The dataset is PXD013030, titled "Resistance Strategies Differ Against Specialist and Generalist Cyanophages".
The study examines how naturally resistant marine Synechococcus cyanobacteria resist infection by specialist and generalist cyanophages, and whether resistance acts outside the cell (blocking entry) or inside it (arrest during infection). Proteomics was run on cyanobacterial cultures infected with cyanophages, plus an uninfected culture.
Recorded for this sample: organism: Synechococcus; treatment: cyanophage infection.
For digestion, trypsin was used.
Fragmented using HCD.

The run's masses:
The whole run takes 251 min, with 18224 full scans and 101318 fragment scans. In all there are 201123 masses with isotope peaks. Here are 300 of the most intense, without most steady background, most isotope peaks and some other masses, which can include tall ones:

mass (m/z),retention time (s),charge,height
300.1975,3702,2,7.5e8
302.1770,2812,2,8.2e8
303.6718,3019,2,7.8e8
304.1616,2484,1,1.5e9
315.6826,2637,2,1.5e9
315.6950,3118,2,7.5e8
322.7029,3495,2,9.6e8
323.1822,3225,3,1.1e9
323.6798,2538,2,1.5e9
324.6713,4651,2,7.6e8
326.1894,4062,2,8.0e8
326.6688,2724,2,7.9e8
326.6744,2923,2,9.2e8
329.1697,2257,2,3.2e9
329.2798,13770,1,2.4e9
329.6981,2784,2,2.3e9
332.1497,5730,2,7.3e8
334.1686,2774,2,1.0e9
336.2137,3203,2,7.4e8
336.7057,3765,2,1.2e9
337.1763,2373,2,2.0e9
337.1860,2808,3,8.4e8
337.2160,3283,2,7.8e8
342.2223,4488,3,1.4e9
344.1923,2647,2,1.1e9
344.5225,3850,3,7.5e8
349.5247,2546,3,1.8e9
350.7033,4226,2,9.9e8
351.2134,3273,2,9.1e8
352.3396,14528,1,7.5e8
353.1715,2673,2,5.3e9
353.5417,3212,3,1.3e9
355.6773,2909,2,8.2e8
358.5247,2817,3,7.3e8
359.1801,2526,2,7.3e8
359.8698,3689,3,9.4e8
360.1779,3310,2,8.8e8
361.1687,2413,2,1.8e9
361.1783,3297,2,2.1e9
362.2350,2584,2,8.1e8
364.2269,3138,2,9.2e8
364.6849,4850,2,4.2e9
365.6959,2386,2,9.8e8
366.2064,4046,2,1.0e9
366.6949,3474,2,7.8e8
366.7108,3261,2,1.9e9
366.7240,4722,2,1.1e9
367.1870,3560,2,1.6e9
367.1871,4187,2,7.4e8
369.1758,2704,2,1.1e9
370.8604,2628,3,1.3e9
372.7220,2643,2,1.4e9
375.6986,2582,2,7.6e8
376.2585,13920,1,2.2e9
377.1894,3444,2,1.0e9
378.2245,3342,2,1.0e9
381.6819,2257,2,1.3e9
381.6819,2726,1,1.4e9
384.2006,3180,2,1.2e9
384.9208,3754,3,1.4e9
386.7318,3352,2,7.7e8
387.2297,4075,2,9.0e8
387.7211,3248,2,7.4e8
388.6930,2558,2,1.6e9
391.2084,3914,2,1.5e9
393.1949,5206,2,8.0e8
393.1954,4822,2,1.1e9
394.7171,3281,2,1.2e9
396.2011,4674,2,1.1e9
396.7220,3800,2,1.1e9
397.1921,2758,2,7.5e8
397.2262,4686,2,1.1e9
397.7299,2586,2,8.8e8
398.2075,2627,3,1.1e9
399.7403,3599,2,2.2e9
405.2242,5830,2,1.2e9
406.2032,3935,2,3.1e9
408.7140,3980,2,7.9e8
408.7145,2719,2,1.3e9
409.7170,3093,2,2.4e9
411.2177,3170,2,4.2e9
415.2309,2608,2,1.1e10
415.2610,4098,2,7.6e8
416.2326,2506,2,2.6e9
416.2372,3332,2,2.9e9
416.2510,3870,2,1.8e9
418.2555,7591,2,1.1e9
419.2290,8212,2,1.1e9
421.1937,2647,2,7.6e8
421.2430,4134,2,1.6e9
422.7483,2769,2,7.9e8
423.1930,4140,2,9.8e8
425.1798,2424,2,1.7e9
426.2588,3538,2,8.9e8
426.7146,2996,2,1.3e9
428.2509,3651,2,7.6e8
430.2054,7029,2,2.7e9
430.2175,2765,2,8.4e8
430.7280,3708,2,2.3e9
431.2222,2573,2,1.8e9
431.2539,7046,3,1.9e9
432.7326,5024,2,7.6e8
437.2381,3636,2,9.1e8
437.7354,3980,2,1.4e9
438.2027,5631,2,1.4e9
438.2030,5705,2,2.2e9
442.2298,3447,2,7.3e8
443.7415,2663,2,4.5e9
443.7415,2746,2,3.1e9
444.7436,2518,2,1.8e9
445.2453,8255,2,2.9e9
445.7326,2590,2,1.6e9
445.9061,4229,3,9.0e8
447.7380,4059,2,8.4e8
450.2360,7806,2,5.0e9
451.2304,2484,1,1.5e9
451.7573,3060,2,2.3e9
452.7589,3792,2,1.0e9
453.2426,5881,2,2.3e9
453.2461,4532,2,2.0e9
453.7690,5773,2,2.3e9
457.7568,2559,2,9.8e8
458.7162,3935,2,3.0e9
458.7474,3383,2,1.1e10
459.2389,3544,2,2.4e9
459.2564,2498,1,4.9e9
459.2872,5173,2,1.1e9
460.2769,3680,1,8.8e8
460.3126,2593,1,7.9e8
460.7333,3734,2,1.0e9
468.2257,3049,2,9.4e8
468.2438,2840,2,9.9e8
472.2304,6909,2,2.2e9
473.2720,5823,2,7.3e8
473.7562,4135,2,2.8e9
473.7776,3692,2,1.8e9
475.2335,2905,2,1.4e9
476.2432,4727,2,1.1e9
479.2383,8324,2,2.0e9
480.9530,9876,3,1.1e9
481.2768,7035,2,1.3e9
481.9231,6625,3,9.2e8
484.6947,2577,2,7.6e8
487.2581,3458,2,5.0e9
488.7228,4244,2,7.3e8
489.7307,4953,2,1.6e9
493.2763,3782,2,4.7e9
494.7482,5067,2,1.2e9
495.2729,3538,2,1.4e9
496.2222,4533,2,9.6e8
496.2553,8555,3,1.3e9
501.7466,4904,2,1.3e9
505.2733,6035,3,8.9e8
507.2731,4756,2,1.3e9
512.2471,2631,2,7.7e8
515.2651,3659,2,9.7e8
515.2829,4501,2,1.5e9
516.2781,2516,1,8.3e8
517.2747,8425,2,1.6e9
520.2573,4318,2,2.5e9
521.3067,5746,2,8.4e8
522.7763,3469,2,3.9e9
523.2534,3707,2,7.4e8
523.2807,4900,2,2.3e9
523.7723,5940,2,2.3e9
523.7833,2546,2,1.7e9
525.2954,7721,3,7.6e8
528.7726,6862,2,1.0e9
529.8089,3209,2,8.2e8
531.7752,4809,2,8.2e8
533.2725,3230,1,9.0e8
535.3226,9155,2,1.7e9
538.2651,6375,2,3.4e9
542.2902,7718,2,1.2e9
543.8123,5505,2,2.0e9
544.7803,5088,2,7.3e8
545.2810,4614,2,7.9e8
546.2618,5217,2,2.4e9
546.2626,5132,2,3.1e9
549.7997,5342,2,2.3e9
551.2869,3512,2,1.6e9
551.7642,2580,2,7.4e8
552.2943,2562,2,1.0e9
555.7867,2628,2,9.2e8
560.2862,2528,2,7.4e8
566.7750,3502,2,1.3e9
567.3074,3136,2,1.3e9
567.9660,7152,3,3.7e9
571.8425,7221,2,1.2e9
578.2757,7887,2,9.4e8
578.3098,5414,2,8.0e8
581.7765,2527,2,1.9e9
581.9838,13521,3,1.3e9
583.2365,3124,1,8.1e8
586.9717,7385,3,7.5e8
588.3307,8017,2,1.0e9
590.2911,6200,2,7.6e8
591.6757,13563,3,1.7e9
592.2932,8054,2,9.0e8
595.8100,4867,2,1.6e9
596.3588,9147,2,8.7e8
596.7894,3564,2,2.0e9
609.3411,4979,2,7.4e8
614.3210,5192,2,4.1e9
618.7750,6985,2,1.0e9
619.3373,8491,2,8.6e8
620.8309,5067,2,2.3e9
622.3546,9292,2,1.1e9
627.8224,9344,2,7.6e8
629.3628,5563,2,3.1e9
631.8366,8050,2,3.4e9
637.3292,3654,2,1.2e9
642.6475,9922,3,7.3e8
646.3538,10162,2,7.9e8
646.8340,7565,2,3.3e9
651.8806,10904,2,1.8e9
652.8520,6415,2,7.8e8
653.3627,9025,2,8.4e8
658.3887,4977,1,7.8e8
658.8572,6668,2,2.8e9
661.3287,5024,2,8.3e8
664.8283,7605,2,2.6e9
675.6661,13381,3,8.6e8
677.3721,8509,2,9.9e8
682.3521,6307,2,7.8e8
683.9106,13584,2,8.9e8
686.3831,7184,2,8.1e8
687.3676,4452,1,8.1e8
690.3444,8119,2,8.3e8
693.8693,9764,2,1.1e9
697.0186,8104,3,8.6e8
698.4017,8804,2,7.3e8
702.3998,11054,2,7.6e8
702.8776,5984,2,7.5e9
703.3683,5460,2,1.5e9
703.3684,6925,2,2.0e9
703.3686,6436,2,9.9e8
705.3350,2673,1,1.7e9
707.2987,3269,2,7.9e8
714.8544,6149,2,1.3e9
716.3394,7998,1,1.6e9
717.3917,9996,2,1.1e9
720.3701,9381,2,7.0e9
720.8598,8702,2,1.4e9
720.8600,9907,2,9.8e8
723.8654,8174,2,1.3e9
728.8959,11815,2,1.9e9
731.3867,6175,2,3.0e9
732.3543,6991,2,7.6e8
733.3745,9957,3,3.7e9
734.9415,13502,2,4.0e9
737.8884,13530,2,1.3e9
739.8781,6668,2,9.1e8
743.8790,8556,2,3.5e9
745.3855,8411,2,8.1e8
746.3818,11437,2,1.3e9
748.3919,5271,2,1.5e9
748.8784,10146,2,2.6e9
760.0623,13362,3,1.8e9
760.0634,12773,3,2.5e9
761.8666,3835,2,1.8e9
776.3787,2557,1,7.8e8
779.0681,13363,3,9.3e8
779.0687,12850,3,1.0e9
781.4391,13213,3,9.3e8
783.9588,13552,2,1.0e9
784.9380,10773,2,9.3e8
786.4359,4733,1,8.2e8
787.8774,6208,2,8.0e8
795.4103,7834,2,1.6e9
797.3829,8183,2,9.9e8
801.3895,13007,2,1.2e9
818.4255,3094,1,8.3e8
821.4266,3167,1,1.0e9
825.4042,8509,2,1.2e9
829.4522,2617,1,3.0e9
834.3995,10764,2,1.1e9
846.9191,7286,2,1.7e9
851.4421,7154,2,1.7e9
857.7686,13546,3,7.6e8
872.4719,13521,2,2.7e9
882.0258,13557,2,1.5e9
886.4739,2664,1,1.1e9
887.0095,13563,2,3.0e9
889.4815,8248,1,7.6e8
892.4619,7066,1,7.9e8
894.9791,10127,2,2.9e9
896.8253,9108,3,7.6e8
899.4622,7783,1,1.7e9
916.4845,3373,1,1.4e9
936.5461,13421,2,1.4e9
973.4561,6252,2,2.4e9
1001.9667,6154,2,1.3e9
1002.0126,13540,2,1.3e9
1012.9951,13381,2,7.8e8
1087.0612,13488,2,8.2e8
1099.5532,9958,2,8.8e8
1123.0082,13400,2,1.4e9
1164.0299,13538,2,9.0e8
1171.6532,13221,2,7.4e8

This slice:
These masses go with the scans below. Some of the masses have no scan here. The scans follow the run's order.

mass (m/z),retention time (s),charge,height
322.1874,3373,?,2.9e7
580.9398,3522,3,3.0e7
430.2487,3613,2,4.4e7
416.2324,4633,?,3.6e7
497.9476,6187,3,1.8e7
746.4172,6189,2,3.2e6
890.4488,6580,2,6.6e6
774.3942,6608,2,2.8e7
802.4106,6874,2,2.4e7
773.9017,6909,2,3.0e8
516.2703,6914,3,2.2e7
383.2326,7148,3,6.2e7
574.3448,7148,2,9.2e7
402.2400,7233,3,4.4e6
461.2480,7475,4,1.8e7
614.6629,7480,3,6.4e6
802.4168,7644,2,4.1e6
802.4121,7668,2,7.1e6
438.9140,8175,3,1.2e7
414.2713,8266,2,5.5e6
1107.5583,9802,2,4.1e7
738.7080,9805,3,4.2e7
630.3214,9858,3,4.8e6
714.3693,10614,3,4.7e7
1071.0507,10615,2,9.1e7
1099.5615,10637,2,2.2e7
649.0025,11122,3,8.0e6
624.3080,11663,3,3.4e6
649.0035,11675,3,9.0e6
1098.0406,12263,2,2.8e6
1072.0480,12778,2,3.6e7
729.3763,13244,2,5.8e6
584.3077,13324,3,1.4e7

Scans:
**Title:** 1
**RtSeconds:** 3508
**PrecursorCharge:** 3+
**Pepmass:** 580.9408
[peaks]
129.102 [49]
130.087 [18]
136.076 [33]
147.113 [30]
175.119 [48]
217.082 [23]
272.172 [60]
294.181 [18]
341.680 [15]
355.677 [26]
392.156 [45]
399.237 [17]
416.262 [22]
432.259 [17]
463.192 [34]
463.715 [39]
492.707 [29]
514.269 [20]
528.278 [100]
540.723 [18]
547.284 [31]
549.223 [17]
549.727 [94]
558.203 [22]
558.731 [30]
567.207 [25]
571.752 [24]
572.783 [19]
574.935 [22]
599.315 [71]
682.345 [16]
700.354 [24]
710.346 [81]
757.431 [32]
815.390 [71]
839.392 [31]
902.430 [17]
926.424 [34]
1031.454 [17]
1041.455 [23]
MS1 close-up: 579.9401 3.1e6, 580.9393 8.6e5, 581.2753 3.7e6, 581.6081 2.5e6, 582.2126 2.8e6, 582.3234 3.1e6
Matched peaks: -
Potential peptides: unassigned

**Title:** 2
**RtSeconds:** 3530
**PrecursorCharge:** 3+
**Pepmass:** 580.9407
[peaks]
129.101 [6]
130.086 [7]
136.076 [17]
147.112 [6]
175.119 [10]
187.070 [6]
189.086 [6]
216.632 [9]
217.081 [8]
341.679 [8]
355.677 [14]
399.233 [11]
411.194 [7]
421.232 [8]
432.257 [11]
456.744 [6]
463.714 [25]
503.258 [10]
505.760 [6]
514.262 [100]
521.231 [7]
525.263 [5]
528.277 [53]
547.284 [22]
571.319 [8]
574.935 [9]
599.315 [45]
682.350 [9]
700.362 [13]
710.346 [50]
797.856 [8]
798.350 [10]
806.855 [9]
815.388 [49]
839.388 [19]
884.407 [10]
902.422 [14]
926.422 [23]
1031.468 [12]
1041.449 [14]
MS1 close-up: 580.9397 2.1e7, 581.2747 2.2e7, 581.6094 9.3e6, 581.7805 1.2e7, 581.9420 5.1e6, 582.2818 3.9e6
Matched peaks: -
Potential peptides: unknown

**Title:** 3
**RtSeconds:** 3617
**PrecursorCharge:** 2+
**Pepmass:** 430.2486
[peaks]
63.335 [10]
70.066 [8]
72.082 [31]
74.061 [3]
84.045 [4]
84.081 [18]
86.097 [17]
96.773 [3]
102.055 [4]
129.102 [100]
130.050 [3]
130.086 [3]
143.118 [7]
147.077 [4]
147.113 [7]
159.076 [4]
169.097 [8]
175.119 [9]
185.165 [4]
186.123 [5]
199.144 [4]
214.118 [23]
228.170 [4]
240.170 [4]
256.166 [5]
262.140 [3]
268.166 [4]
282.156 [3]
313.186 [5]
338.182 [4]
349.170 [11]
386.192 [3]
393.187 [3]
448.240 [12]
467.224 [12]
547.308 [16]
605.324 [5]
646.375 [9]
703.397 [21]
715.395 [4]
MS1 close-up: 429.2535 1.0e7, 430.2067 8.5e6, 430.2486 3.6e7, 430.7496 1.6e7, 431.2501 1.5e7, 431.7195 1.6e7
Matched peaks:
72.082 imm(V)
84.081 imm(K-NH3)
129.102 a1
130.086 y1-NH3
147.113 y1
186.123 a2
199.144 int VV
214.118 b2
256.166 int GVV
262.140 y2
313.186 b3
349.170 y3
448.240 y4
547.308 y5
646.375 y6
703.397 y7
Potential peptides:
* [+57.0215]-VGVVVSDK (0.85)

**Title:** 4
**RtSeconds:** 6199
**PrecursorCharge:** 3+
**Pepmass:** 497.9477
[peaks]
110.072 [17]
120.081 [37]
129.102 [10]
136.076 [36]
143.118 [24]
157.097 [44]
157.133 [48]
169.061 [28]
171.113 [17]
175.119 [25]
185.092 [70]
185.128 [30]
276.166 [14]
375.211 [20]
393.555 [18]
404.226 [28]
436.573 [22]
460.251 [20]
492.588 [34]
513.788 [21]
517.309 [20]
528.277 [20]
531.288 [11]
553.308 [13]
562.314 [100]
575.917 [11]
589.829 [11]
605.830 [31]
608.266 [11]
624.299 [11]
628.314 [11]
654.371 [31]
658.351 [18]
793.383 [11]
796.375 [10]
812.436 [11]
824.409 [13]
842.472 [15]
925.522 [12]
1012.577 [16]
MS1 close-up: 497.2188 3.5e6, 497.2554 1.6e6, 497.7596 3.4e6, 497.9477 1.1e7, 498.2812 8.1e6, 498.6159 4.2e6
Matched peaks:
110.072 imm(H)
157.133 a2
175.119 y1
185.128 b2
404.226 y4
436.573 y13 3+
460.251 y14 3+
513.788 y10 2+
517.309 y5
553.308 y11-H2O 2+
562.314 y11 2+
605.830 y12 2+
654.371 y6
925.522 y9
Potential peptides:
* LAPSPTGTLHIGTAR (0.99)

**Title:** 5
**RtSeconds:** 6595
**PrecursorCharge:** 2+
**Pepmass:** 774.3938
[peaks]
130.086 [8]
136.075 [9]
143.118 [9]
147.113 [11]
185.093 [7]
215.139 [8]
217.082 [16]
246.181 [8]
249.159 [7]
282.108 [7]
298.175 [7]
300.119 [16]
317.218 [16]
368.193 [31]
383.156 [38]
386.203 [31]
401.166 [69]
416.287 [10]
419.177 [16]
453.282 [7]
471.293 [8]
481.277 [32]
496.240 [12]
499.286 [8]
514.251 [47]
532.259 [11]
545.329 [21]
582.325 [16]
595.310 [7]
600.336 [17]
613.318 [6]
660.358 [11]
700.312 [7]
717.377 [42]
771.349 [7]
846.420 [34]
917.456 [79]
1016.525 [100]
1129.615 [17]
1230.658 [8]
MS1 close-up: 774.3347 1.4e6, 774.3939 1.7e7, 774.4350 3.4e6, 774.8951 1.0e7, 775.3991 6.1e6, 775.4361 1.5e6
Matched peaks:
130.086 y1-NH3
147.113 y1
215.139 int TI
217.082 b2
246.181 y2
300.119 b3-H2O
317.218 y3
401.166 b4-H2O
416.287 y4
419.177 b4
514.251 b5-H2O
532.259 b5
545.329 y5
613.318 b6-H2O
660.358 y6
717.377 y7
846.420 y8
917.456 y9
1016.525 y10
1129.615 y11
1230.658 y12
Potential peptides:
* DTTTIVAEGN[+0.9840]EVAVK (0.99)

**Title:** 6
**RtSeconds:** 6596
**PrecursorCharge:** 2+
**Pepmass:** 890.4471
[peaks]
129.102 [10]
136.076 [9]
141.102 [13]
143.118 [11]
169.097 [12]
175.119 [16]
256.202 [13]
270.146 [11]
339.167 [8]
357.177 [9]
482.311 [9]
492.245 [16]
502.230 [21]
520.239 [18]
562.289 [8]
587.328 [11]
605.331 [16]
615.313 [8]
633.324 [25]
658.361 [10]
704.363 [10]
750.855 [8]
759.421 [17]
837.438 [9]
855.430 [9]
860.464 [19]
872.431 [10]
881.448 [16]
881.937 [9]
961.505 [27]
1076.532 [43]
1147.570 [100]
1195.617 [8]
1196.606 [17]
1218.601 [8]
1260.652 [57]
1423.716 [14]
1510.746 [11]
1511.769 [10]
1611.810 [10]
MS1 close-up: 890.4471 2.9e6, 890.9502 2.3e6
Matched peaks:
136.076 imm(Y)
141.102 a2
169.097 b2
175.119 y1
270.146 b3
339.167 b4-H2O
357.177 b4
492.245 a5
502.230 b5-H2O
520.239 b5
562.289 int PTSYI
587.328 y5
605.331 a6
615.313 b6-H2O
633.324 b6
658.361 y6
704.363 b7
759.421 y7
860.464 y8
881.448 precursor-H2O 2+
881.937 precursor-NH3 2+
961.505 y9
1076.532 y10
1147.570 y11
1260.652 y12
1423.716 y13
1510.746 y14
1611.810 y15
Potential peptides:
* APTSYIADTTTANAQVR (0.99)

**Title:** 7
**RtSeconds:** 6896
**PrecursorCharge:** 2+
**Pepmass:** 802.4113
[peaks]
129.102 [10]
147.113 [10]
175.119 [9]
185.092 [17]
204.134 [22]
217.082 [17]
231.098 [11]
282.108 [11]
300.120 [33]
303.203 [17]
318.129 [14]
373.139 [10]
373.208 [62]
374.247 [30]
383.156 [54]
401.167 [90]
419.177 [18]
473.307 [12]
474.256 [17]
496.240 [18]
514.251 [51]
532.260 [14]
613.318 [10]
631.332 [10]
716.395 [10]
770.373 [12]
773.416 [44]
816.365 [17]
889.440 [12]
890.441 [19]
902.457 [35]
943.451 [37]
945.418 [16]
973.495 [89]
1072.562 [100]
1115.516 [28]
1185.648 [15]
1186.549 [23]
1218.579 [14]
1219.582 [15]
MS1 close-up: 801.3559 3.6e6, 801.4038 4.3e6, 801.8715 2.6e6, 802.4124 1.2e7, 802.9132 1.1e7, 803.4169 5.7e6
Matched peaks: -
Potential peptides: unassigned

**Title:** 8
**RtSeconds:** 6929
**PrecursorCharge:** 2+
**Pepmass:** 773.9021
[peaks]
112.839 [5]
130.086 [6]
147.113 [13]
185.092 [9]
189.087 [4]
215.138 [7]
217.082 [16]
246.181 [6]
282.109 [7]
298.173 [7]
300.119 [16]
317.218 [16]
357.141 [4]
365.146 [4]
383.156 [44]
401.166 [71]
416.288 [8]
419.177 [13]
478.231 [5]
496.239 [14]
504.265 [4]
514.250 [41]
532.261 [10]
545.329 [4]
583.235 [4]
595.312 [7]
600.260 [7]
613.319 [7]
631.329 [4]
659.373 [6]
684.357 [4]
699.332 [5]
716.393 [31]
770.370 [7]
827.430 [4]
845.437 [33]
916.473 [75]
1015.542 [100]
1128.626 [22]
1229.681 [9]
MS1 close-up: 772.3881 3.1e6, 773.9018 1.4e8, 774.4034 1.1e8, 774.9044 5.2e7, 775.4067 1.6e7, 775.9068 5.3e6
Relative to scan 5, the neutral mass is about 0.98 Da lighter. Shared peaks include that scan's b2, b4, b5, y1, y2, y3, y4 and y5. Moved by the same mass: scan 5's y6 to 659.373, y7 to 716.393, y8 to 845.437, y9 to 916.473, y10 to 1015.542.
Matched peaks:
130.086 y1-NH3
147.113 y1
189.087 a2
215.138 int TI
217.082 b2
246.181 y2
300.119 b3-H2O
317.218 y3
401.166 b4-H2O
416.288 y4
419.177 b4
504.265 a5
514.250 b5-H2O
532.261 b5
545.329 y5
613.319 b6-H2O
631.329 b6
659.373 y6
684.357 b7-H2O
716.393 y7
827.430 y8-H2O
845.437 y8
916.473 y9
1015.542 y10
1128.626 y11
1229.681 y12
Potential peptides:
* DTTTIVAEGNEVAVK (0.99)

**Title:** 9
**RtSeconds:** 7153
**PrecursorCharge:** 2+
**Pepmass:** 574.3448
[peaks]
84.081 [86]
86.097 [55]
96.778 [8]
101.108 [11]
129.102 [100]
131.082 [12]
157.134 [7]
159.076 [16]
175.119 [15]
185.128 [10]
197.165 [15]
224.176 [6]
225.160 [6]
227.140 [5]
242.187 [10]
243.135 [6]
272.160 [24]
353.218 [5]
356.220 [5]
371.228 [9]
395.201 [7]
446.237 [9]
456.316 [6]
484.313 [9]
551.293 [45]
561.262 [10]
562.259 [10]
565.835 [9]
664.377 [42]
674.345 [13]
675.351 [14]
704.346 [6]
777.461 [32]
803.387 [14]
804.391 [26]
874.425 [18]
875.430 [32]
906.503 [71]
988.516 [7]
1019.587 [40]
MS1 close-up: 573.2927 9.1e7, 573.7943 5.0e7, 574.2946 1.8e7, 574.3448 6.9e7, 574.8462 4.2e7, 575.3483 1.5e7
Matched peaks:
84.081 imm(K-NH3)
86.097 imm(L/I)
101.108 a1
175.119 y1
224.176 b2-H2O
225.160 b2-NH3
242.187 b2
243.135 int LE
353.218 b3-H2O
356.220 int LEI
371.228 b3
395.201 y3
456.316 a4
484.313 b4
551.293 y5
565.835 precursor-NH3 2+
664.377 y6
777.461 y7
906.503 y8
1019.587 y9
Potential peptides:
* KLEIIGVGYR (0.99)

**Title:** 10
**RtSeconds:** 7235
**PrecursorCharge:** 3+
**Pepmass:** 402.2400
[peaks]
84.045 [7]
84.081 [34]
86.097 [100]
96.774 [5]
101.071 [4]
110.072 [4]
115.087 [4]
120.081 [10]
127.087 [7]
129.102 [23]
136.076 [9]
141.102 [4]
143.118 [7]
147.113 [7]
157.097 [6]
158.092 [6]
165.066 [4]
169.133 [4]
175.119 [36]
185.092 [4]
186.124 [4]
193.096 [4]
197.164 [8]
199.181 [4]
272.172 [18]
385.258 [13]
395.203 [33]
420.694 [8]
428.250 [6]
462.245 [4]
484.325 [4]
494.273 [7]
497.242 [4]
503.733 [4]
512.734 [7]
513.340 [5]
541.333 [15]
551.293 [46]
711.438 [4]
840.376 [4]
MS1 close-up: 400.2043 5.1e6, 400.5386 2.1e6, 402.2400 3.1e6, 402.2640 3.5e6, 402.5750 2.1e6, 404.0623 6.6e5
Matched peaks:
84.045 imm(E-H2O)
84.081 imm(K-NH3)
86.097 imm(L/I)
129.102 int GV-CO
136.076 imm(Y)
141.102 b2-H2O 2+
157.097 int GV
158.092 y1-NH3
175.119 y1
186.124 b1
395.203 y3
428.250 b3
494.273 y4
513.340 a4
541.333 b4
551.293 y5
711.438 b6
Potential peptides:
* [+57.0215]-KLEIIGVGYR (0.35)
* KLE[+57.0215]IIGVGYR (0.30)
* K[+57.0215]LEIIGVGYR (0.10)
The doubt is over which residue is modified.

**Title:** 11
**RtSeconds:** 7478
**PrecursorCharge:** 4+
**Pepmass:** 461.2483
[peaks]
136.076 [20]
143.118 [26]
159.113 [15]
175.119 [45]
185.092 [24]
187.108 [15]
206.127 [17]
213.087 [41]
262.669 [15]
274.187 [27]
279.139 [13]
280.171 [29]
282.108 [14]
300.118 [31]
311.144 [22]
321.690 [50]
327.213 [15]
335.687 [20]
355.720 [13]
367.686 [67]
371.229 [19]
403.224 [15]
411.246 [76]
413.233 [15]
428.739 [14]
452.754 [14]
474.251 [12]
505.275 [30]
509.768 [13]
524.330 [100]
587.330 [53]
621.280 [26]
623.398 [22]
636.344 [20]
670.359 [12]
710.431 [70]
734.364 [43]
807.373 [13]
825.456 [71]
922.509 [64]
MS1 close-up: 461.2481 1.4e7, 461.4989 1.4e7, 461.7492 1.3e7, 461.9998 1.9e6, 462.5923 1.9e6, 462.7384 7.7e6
Matched peaks:
136.076 imm(Y)
143.118 a2
159.113 int VS-CO
175.119 y1
185.092 int SP
187.108 int VS
206.127 y3 2+
213.087 int PD
262.669 y4 2+
274.187 y2
282.108 int SPD-H2O
300.118 int SPD
327.213 b3
355.720 y6 2+
367.686 b6 2+
411.246 y3
413.233 y7 2+
452.754 y8-H2O 2+
505.275 y9 2+
524.330 y4
587.330 b5
623.398 y5
710.431 y6
734.364 b6
825.456 y7
922.509 y8
Potential peptides:
* LGRPYM[+15.9949]VSPDSVLHVR (0.99)

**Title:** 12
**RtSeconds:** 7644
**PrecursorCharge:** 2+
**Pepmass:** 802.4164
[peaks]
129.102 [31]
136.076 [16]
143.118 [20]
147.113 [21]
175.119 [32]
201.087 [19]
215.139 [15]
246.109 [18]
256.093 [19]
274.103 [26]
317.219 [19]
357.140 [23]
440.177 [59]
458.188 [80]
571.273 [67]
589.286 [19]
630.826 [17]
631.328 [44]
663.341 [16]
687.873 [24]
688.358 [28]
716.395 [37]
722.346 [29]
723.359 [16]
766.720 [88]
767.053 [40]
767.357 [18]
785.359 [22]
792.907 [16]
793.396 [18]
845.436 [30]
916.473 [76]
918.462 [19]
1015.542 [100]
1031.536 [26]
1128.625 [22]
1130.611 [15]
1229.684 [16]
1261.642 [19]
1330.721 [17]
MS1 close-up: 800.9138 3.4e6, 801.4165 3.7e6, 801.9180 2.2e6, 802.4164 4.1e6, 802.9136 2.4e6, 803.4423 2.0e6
Matched peaks:
129.102 y1-H2O
147.113 y1
201.087 int AE
215.139 int TI
246.109 a2
256.093 b2-H2O
274.103 b2
317.219 y3
357.140 b3-H2O
458.188 b4-H2O
571.273 b5-H2O
589.286 b5
688.358 b6
716.395 y7
845.436 y8
916.473 y9
1015.542 y10
1128.625 y11
1229.684 y12
1330.721 y13
Potential peptides:
* [+57.0215]-DTTTIVAEGNEVAVK (0.50)
* D[+57.0215]TTTIVAEGNEVAVK (0.20)
The doubt is over which residue is modified.

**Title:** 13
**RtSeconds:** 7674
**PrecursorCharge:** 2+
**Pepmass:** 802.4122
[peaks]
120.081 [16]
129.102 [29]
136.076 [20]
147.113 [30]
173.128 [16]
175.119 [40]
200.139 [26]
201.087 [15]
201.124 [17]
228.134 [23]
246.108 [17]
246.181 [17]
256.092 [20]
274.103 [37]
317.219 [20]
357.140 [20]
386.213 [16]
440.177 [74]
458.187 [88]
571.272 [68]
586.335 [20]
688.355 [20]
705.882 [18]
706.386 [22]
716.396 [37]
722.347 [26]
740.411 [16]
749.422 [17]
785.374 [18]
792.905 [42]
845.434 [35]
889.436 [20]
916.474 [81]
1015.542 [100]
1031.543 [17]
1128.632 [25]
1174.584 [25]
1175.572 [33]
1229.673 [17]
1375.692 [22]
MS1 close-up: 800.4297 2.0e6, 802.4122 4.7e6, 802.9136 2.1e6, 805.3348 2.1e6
Matched peaks:
129.102 y1-H2O
147.113 y1
201.087 int AE
246.108 a2
246.181 y2
256.092 b2-H2O
274.103 b2
317.219 y3
357.140 b3-H2O
458.187 b4-H2O
571.272 b5-H2O
688.355 b6
716.396 y7
845.434 y8
916.474 y9
1015.542 y10
1128.632 y11
1229.673 y12
Potential peptides:
* [+57.0215]-DTTTIVAEGNEVAVK (0.50)
* D[+57.0215]TTTIVAEGNEVAVK (0.20)
The doubt is over which residue is modified.

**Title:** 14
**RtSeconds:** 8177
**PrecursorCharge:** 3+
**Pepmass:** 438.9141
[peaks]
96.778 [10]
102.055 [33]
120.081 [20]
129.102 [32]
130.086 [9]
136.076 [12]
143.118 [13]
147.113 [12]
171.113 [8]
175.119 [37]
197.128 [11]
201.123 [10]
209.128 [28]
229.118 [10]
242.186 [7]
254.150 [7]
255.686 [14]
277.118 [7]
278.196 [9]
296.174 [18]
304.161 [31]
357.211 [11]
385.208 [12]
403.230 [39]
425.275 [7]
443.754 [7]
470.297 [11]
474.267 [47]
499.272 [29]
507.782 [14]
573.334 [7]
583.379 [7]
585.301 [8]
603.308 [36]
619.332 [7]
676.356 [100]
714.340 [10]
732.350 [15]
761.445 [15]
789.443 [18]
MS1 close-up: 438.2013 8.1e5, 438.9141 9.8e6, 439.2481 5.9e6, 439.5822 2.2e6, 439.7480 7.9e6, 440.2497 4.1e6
Matched peaks: -
Potential peptides: none found

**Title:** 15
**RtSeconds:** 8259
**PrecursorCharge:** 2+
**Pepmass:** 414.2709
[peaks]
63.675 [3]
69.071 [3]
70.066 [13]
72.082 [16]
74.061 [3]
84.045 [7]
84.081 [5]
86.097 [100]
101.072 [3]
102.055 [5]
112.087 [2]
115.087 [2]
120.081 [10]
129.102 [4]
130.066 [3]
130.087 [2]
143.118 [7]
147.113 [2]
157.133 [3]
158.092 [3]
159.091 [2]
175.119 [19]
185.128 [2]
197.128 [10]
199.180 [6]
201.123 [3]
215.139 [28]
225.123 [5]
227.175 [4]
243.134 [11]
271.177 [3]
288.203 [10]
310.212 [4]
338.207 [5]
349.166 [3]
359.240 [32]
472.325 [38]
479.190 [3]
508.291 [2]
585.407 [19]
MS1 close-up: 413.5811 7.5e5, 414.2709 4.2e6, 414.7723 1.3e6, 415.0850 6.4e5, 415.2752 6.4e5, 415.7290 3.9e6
Matched peaks:
84.045 imm(E-H2O)
86.097 imm(L/I)
102.055 a1
112.087 imm(R-NH3)
157.133 int LA-CO
158.092 y1-NH3
175.119 y1
185.128 int LA
199.180 int LI-CO
215.139 a2
225.123 b2-H2O
227.175 int LI
243.134 b2
271.177 y2-NH3
288.203 y2
338.207 b3-H2O
359.240 y3
472.325 y4
585.407 y5
Potential peptides:
* ELILAIR (0.99)

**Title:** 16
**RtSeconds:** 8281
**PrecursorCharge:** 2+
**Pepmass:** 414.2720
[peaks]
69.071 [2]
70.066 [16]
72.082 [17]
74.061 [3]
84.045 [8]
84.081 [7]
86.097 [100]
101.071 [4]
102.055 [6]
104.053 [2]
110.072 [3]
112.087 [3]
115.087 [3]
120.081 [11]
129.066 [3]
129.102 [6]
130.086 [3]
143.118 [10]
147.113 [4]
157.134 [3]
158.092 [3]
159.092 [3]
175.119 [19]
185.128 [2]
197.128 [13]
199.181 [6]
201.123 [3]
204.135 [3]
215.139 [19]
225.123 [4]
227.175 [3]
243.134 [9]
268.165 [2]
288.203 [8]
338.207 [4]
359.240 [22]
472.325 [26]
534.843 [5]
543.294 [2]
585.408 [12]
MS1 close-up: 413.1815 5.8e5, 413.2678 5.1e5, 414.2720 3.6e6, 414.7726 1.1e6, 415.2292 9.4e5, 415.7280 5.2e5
Same precursor as scan 15 and at about the same time. Recurring here: scan 15's b2, y1, y2, y3, y4 and y5.
Matched peaks:
84.045 imm(E-H2O)
86.097 imm(L/I)
102.055 a1
112.087 imm(R-NH3)
157.134 int LA-CO
158.092 y1-NH3
175.119 y1
185.128 int LA
199.181 int LI-CO
215.139 a2
225.123 b2-H2O
227.175 int LI
243.134 b2
288.203 y2
338.207 b3-H2O
359.240 y3
472.325 y4
585.408 y5
Potential peptides:
* ELILAIR (0.98)

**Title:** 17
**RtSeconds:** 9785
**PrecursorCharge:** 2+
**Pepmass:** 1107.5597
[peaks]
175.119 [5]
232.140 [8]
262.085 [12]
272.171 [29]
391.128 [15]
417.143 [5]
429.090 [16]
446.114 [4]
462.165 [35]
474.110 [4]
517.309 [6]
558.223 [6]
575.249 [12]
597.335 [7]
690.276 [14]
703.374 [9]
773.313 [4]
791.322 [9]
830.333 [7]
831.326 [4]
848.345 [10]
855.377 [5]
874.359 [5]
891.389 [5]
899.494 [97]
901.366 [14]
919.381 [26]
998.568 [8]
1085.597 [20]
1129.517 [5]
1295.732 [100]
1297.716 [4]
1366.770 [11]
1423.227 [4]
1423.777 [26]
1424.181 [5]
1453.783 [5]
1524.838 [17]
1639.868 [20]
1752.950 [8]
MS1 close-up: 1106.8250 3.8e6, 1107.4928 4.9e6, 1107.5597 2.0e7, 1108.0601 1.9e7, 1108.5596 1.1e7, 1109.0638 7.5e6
Matched peaks:
175.119 y1
232.140 y2
262.085 b2
391.128 b3
462.165 b4
517.309 y5
575.249 b5
690.276 b6
703.374 y7
773.313 b7-H2O
791.322 b7
830.333 b8-H2O
848.345 b8
891.389 a9
899.494 y9
901.366 b9-H2O
919.381 b9
998.568 y10
1085.597 y11
1129.517 b11
1295.732 y13
1366.770 y14
1524.838 y16
1639.868 y17
1752.950 y18
Potential peptides:
* [+57.0215]-GM[+15.9949]EALDTGAPISVPVGEATLGR (0.85)

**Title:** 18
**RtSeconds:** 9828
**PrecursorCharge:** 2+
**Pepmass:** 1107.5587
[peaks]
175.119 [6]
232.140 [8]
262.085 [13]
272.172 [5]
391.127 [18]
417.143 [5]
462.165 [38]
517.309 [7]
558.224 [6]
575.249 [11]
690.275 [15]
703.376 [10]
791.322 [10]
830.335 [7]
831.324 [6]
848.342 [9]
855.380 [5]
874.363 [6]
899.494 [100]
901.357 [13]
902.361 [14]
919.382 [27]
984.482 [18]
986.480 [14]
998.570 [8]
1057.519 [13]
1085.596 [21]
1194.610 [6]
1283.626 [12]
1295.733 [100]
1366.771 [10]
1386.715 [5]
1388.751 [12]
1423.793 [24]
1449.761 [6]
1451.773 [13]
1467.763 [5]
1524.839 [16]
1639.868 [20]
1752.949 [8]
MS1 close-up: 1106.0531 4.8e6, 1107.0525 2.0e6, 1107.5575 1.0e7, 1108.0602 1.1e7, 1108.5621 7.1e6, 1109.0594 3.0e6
Same precursor as scan 17. Recurring here: that scan's y9, y10, y11, y13, y14, y16, y17 and y18.
Matched peaks:
175.119 y1
232.140 y2
262.085 b2
391.127 b3
462.165 b4
517.309 y5
575.249 b5
690.275 b6
703.376 y7
791.322 b7
830.335 b8-H2O
848.342 b8
855.380 b9-CH4SO
899.494 y9
919.382 b9
998.570 y10
1085.596 y11
1295.733 y13
1366.771 y14
1423.793 y15
1524.839 y16
1639.868 y17
1752.949 y18
Potential peptides:
* [+57.0215]-GM[+15.9949]EALDTGAPISVPVGEATLGR (0.85)

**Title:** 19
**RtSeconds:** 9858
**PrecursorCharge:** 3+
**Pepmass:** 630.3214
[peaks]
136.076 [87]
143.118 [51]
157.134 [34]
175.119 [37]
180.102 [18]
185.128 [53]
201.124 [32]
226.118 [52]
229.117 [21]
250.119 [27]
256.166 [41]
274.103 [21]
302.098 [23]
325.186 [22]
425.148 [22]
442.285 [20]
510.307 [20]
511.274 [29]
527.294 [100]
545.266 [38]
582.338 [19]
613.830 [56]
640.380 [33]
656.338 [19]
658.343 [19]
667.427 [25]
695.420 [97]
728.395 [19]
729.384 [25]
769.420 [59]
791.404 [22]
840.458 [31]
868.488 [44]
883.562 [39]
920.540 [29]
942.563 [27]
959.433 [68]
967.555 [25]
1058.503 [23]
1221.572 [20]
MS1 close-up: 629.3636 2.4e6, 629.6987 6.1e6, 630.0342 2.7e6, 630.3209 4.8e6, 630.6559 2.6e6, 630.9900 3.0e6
Matched peaks:
136.076 imm(Y)
157.134 a2
175.119 y1
185.128 b2
256.166 b3
302.098 int N[+0.9840]DA
511.274 y5
658.343 y6
729.384 y7
959.433 y9
1058.503 y10
1221.572 y11
Potential peptides:
* LAALAEVYVN[+0.9840]DAFGAAHR (0.95)

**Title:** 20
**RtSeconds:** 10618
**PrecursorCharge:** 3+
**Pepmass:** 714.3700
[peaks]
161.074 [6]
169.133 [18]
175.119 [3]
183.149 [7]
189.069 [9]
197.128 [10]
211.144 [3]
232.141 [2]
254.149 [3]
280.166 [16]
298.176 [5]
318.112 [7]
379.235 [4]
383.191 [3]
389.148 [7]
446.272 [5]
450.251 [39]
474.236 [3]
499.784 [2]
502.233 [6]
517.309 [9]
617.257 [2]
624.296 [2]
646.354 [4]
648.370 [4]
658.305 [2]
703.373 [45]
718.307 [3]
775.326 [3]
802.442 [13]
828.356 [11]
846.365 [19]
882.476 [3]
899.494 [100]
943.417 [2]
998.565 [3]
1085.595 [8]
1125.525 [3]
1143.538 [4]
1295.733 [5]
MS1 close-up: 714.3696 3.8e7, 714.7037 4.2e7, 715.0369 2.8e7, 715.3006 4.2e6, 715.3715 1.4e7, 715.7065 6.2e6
Compared with scan 18, this peptide measures about 73.01 Da lighter. The peaks in common include that scan's y1, y2, y5, y7, y9, y10, y11 and y13. Moved by the same mass: that scan's b2 to 189.069, b3 to 318.112, b4 to 389.148, b5 to 502.233, b6 to 617.257.
Matched peaks:
161.074 a2
169.133 int VP-CO
175.119 y1
183.149 int PI-CO
189.069 b2
197.128 int VP
211.144 int PI
232.141 y2
254.149 int PVG
280.166 int PIS-H2O
298.176 int PIS
318.112 b3
383.191 int PVGE
389.148 b4
446.272 y4
450.251 y9 2+
474.236 a5
499.784 y10 2+
502.233 b5
517.309 y5
617.257 b6
646.354 y6
648.370 y13 2+
703.373 y7
718.307 b7
775.326 b8
802.442 y8
828.356 b9-H2O
846.365 b9
882.476 y9-NH3
899.494 y9
943.417 b10
998.565 y10
1085.595 y11
1125.525 b12-H2O
1143.538 b12
1295.733 y13
Potential peptides:
* GMEALDTGAPISVPVGEATLGR (0.95)

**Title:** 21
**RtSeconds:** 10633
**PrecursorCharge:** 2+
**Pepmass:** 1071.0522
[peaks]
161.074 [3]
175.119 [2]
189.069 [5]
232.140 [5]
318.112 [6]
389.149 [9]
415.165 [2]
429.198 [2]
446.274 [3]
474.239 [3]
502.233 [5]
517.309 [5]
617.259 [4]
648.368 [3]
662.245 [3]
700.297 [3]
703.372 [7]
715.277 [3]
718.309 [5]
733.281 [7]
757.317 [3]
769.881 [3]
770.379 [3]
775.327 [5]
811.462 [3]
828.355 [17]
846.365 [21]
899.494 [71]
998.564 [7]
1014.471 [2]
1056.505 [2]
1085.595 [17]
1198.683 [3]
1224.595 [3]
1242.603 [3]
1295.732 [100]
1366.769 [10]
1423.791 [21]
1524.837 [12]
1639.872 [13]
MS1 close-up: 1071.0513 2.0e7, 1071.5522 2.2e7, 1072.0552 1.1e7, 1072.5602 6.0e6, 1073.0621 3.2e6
The same neutral mass as scan 20, in a different charge state and at about the same time. Recurring here: that scan's y4, y5, y7, y9, y10, y11, y13 and y13 2+.
Matched peaks:
161.074 a2
175.119 y1
189.069 b2
232.140 y2
318.112 b3
389.149 b4
429.198 int EALD
446.274 y4
474.239 a5
502.233 b5
517.309 y5
617.259 b6
648.368 y13 2+
700.297 b7-H2O
703.372 y7
718.309 b7
757.317 b8-H2O
775.327 b8
828.355 b9-H2O
846.365 b9
899.494 y9
998.564 y10
1056.505 b11
1085.595 y11
1198.683 y12
1224.595 b13-H2O
1242.603 b13
1295.732 y13
1366.769 y14
1423.791 y15
1524.837 y16
1639.872 y17
Potential peptides:
* GMEALDTGAPISVPVGEATLGR (0.98)

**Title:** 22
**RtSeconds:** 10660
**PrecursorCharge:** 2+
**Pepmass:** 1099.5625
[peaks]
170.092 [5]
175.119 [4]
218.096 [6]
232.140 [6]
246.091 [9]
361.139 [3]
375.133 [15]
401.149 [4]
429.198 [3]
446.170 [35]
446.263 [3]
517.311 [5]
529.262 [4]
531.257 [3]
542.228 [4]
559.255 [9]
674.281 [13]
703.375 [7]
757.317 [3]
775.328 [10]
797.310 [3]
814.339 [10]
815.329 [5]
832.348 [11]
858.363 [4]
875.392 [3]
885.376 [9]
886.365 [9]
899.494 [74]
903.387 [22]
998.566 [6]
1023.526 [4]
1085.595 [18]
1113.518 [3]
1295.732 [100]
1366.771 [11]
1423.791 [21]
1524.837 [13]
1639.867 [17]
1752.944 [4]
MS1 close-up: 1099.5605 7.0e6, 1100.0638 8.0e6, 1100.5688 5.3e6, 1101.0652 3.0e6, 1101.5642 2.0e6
Relative to scan 21, the neutral mass is about 57.02 Da heavier. Shared peaks include that scan's y9, y10, y11, y13, y14, y15, y16 and y17. Shifted by that mass: that scan's b2 to 246.091, b3 to 375.133, b4 to 446.170, b5 to 559.255, b6 to 674.281.
Matched peaks:
175.119 y1
218.096 a2
232.140 y2
246.091 b2
375.133 b3
429.198 int EALD
446.170 b4
517.311 y5
531.257 a5
559.255 b5
674.281 b6
703.375 y7
757.317 b7-H2O
775.328 b7
814.339 b8-H2O
832.348 b8
875.392 a9
885.376 b9-H2O
899.494 y9
903.387 b9
998.566 y10
1085.595 y11
1113.518 b11
1295.732 y13
1366.771 y14
1423.791 y15
1524.837 y16
1639.867 y17
1752.944 y18
Potential peptides:
* [+57.0215]-GMEALDTGAPISVPVGEATLGR (0.50)
* GM[+57.0215]EALDTGAPISVPVGEATLGR (0.15)
The doubt is over which residue is modified.

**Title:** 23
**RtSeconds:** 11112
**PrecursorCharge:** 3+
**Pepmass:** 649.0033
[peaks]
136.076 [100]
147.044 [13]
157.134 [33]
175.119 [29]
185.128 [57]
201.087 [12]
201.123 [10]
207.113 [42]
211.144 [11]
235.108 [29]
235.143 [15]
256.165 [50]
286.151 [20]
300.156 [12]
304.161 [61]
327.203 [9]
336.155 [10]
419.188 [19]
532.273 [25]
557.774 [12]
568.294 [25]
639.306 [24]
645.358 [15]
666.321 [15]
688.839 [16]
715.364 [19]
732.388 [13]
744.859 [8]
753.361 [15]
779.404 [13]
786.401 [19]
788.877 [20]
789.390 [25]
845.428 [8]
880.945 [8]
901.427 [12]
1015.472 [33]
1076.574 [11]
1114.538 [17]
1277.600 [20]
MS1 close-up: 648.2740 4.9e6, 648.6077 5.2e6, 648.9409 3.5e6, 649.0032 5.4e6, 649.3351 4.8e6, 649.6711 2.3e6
Compared with scan 19, this peptide measures about 56.05 Da heavier. Recurring here: that scan's b2, b3 and y1. Moved by the same mass: that scan's y9 to 1015.472, y10 to 1114.538, y11 to 1277.600.
Matched peaks:
136.076 imm(Y)
157.134 a2
175.119 y1
185.128 b2
201.087 int AE
256.165 b3
300.156 int AEV
327.203 int AALA
557.774 y10 2+
568.294 y5
639.306 y11 2+
688.839 y12 2+
715.364 y6
753.361 y13 2+
786.401 y7
788.877 y14 2+
845.428 y15 2+
880.945 y16 2+
901.427 y8
1015.472 y9
1114.538 y10
1277.600 y11
Potential peptides:
* LAALAEVYVNDAFGAAH[+57.0215]R (0.70)

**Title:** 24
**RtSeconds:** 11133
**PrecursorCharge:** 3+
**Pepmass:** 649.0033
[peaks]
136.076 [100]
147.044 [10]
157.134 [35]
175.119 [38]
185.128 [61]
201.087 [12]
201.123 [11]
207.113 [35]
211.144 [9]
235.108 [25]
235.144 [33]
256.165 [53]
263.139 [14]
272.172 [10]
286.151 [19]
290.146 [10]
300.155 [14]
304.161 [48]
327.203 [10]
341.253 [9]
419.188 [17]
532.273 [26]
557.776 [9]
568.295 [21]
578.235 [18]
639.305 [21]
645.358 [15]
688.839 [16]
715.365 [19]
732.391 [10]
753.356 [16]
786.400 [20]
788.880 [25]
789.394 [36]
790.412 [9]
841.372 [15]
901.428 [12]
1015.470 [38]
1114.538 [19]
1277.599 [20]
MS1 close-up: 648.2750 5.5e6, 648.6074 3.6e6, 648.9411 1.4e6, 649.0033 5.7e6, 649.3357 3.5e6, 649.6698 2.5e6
Compared with scan 19, the neutral mass is about 56.05 Da heavier. Shared peaks include scan 19's b2, b3 and y1. Shifted by that mass: that scan's y9 to 1015.470, y10 to 1114.538, y11 to 1277.599.
Matched peaks:
136.076 imm(Y)
157.134 a2
175.119 y1
185.128 b2
201.087 int AE
235.144 int VY-CO
256.165 b3
263.139 int VY
300.155 int AEV
327.203 int AALA
557.776 y10 2+
568.295 y5
639.305 y11 2+
688.839 y12 2+
715.365 y6
753.356 y13 2+
786.400 y7
788.880 y14 2+
901.428 y8
1015.470 y9
1114.538 y10
1277.599 y11
Potential peptides:
* LAALAEVYVNDAFGAAH[+57.0215]R (0.70)

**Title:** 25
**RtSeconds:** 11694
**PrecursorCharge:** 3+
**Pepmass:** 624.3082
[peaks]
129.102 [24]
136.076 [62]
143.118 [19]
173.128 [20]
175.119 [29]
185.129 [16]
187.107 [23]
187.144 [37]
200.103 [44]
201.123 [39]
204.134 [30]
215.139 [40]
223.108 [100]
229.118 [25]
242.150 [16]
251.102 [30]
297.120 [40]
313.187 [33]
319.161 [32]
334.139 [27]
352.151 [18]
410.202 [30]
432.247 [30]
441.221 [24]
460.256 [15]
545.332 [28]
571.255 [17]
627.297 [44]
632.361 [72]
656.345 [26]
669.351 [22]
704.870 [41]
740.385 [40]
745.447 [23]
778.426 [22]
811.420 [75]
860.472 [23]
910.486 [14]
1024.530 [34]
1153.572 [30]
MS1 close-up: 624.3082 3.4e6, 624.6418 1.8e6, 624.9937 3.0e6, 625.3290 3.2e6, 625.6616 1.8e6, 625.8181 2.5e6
Matched peaks:
129.102 y1-H2O
136.076 imm(Y)
200.103 b2
313.187 b3
460.256 b4
632.361 y6
745.447 y7
860.472 y8
Potential peptides:
* AQLFYDSDADLGLLN[+0.9840]SK (0.80)

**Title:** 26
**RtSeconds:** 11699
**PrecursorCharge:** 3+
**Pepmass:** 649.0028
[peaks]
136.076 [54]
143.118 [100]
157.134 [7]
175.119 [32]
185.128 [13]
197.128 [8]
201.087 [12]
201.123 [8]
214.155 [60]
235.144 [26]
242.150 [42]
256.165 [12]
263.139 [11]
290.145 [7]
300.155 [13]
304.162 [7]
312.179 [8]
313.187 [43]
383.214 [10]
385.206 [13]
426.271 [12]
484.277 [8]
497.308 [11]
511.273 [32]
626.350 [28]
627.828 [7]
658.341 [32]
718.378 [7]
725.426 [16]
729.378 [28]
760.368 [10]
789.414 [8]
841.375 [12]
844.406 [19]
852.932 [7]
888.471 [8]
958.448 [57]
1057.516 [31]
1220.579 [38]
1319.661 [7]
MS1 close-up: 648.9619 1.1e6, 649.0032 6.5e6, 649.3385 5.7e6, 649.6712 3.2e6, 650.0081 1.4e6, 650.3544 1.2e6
Compared with scan 19, this peptide measures about 56.04 Da heavier. The peaks in common include that scan's y1, y5, y6 and y7.
Matched peaks:
136.076 imm(Y)
143.118 a1
157.134 int AL-CO
175.119 y1
185.128 int AL
201.087 int AE
214.155 a2
235.144 int VY-CO
242.150 b2
256.165 int AAL
263.139 int VY
300.155 int AEV
312.179 y2
313.187 b3
383.214 y3
385.206 int ALAE
426.271 b4
497.308 b5
511.273 y5
626.350 b6
658.341 y6
729.378 y7
760.368 y14 2+
844.406 y8
958.448 y9
1057.516 y10
1220.579 y11
Potential peptides:
* [+57.0215]-LAALAEVYVNDAFGAAHR (0.75)

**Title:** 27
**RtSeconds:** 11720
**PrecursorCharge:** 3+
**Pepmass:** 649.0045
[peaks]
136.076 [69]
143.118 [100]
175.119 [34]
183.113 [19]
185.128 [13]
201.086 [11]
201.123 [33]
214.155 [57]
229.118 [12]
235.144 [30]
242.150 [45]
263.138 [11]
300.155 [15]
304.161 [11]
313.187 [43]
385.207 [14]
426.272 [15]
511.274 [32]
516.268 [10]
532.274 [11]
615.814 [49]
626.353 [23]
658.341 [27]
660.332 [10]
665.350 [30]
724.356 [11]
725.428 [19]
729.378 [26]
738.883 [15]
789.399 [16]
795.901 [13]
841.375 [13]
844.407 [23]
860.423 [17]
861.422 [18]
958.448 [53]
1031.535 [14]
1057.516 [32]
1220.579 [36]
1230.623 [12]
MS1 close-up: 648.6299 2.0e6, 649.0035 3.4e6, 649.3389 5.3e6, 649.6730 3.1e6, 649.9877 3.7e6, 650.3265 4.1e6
Compared with scan 19, the neutral mass is about 56.05 Da heavier. The peaks in common include scan 19's y1, y5, y6 and y7.
Matched peaks:
136.076 imm(Y)
143.118 a1
175.119 y1
185.128 int AL
201.086 int AE
201.123 int EV-CO
214.155 a2
229.118 int EV
235.144 int VY-CO
242.150 b2
263.138 int VY
300.155 int AEV
313.187 b3
385.207 int ALAE
426.272 b4
511.274 y5
626.353 b6
658.341 y6
660.332 y12 2+
729.378 y7
844.407 y8
958.448 y9
1057.516 y10
1220.579 y11
Potential peptides:
* [+57.0215]-LAALAEVYVNDAFGAAHR (0.70)

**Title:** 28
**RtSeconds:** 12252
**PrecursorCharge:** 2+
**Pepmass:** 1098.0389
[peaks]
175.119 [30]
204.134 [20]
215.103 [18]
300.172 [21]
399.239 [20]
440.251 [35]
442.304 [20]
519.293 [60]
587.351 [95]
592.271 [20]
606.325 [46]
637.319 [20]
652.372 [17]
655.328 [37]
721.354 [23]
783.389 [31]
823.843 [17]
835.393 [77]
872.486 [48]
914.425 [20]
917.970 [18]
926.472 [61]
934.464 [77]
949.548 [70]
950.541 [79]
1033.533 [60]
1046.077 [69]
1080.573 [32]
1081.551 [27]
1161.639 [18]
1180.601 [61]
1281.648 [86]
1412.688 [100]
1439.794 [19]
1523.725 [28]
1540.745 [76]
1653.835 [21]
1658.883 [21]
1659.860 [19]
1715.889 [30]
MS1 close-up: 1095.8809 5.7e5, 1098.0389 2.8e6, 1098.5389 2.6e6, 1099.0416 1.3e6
Matched peaks:
204.134 y2
215.103 b2
440.251 int PTLQ
519.293 y5
606.325 y6
637.319 b6-H2O
655.328 b6
721.354 y7
783.389 b7
835.393 y8
914.425 b8
926.472 y17 2+
934.464 y9
1033.533 y10
1180.601 y11
1281.648 y12
1412.688 y13
1523.725 y14-NH3
1540.745 y14
1653.835 y15
Potential peptides:
* VDEPTLQMTFVVNDSPFAGK (0.99)

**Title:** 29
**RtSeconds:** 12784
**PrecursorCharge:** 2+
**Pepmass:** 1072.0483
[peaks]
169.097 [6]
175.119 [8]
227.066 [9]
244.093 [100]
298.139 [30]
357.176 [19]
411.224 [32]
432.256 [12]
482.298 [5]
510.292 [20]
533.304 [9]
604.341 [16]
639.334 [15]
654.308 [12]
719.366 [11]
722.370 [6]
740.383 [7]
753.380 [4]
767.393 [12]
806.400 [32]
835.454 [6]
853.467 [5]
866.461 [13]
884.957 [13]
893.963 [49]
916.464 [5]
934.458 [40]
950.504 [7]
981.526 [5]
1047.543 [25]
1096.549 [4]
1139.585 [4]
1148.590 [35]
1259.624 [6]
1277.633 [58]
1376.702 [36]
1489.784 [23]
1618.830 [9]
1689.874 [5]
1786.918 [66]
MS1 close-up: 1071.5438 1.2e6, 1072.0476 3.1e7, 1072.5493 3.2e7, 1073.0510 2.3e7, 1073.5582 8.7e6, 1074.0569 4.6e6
Matched peaks: -
Potential peptides: none found

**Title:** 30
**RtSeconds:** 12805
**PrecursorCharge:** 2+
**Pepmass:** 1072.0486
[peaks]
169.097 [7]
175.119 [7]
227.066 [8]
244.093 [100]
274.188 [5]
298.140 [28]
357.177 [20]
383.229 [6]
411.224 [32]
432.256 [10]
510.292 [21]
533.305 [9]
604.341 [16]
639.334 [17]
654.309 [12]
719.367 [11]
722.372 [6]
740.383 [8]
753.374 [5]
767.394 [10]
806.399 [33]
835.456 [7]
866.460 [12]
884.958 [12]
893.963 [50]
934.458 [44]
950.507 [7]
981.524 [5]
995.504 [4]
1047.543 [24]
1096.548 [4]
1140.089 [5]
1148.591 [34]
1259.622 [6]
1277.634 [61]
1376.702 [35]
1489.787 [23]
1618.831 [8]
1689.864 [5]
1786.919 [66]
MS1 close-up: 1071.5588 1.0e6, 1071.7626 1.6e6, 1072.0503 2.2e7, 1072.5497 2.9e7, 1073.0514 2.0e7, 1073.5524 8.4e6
Matched peaks: -
Potential peptides: no confident match

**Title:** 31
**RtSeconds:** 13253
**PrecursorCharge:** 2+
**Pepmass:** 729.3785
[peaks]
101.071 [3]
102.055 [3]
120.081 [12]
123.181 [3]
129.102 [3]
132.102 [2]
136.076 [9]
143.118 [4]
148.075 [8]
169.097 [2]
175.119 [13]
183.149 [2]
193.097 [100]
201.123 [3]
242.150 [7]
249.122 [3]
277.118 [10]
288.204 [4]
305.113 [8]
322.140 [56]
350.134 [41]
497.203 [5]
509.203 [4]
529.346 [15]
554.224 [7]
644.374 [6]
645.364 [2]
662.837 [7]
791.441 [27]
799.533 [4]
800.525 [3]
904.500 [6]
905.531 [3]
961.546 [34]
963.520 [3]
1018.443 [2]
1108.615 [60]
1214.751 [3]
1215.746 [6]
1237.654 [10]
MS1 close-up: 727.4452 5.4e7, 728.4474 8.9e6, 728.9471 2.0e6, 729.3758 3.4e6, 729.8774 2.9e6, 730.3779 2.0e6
Matched peaks:
101.071 imm(Q)
102.055 imm(E)
120.081 imm(F)
136.076 imm(Y)
175.119 y1
193.097 a1
242.150 int QL
249.122 int EF-CO
277.118 int EF
288.204 y2
322.140 a2
350.134 b2
497.203 b3
529.346 y4
554.224 b4
644.374 y5
791.441 y6
961.546 y8
1108.615 y9
1237.654 y10
Potential peptides:
* [+57.0215]-YEFGIFDQLIR (0.85)

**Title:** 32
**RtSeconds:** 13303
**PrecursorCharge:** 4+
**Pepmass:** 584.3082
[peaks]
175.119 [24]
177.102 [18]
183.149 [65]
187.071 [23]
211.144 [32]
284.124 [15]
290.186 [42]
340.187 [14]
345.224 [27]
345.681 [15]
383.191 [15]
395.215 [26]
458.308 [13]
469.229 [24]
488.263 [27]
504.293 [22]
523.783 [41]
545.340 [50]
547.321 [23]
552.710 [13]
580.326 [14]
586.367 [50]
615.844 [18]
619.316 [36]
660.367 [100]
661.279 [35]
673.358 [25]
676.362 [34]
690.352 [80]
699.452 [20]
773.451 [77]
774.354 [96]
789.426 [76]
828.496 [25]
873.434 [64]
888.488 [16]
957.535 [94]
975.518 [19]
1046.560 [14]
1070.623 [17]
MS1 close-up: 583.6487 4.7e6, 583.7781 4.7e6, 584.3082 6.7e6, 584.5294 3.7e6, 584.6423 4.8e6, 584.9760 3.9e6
Matched peaks: -
Potential peptides: none found

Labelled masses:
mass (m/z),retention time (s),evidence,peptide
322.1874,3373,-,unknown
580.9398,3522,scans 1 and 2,unknown
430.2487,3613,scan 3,[+57.0215]-VGVVVSDK
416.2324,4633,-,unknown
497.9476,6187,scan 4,LAPSPTGTLHIGTAR
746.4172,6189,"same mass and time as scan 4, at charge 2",LAPSPTGTLHIGTAR
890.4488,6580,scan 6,APTSYIADTTTANAQVR
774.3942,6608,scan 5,DTTTIVAEGN[+0.9840]EVAVK
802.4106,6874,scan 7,unknown
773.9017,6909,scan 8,DTTTIVAEGNEVAVK
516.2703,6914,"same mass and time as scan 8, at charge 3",DTTTIVAEGNEVAVK
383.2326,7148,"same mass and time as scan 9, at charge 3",KLEIIGVGYR
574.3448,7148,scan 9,KLEIIGVGYR
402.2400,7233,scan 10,[+57.0215]-KLEIIGVGYR (only a guess)
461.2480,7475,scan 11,LGRPYM[+15.9949]VSPDSVLHVR
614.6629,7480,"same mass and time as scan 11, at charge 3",LGRPYM[+15.9949]VSPDSVLHVR
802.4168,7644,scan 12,[+57.0215]-DTTTIVAEGNEVAVK (only a guess)
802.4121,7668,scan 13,[+57.0215]-DTTTIVAEGNEVAVK (only a guess)
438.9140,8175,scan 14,unknown
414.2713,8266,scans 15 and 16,ELILAIR
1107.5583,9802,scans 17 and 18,[+57.0215]-GM[+15.9949]EALDTGAPISVPVGEATLGR
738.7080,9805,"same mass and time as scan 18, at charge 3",[+57.0215]-GM[+15.9949]EALDTGAPISVPVGEATLGR
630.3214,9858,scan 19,LAALAEVYVN[+0.9840]DAFGAAHR
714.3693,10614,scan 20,GMEALDTGAPISVPVGEATLGR
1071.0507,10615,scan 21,GMEALDTGAPISVPVGEATLGR
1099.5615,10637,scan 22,[+57.0215]-GMEALDTGAPISVPVGEATLGR (uncertain)
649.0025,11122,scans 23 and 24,LAALAEVYVNDAFGAAH[+57.0215]R (uncertain)
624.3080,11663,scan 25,AQLFYDSDADLGLLN[+0.9840]SK (uncertain)
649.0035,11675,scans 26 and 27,[+57.0215]-LAALAEVYVNDAFGAAHR (uncertain)
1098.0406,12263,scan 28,VDEPTLQMTFVVNDSPFAGK
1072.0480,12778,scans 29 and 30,unknown
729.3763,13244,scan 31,[+57.0215]-YEFGIFDQLIR
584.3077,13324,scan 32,unknown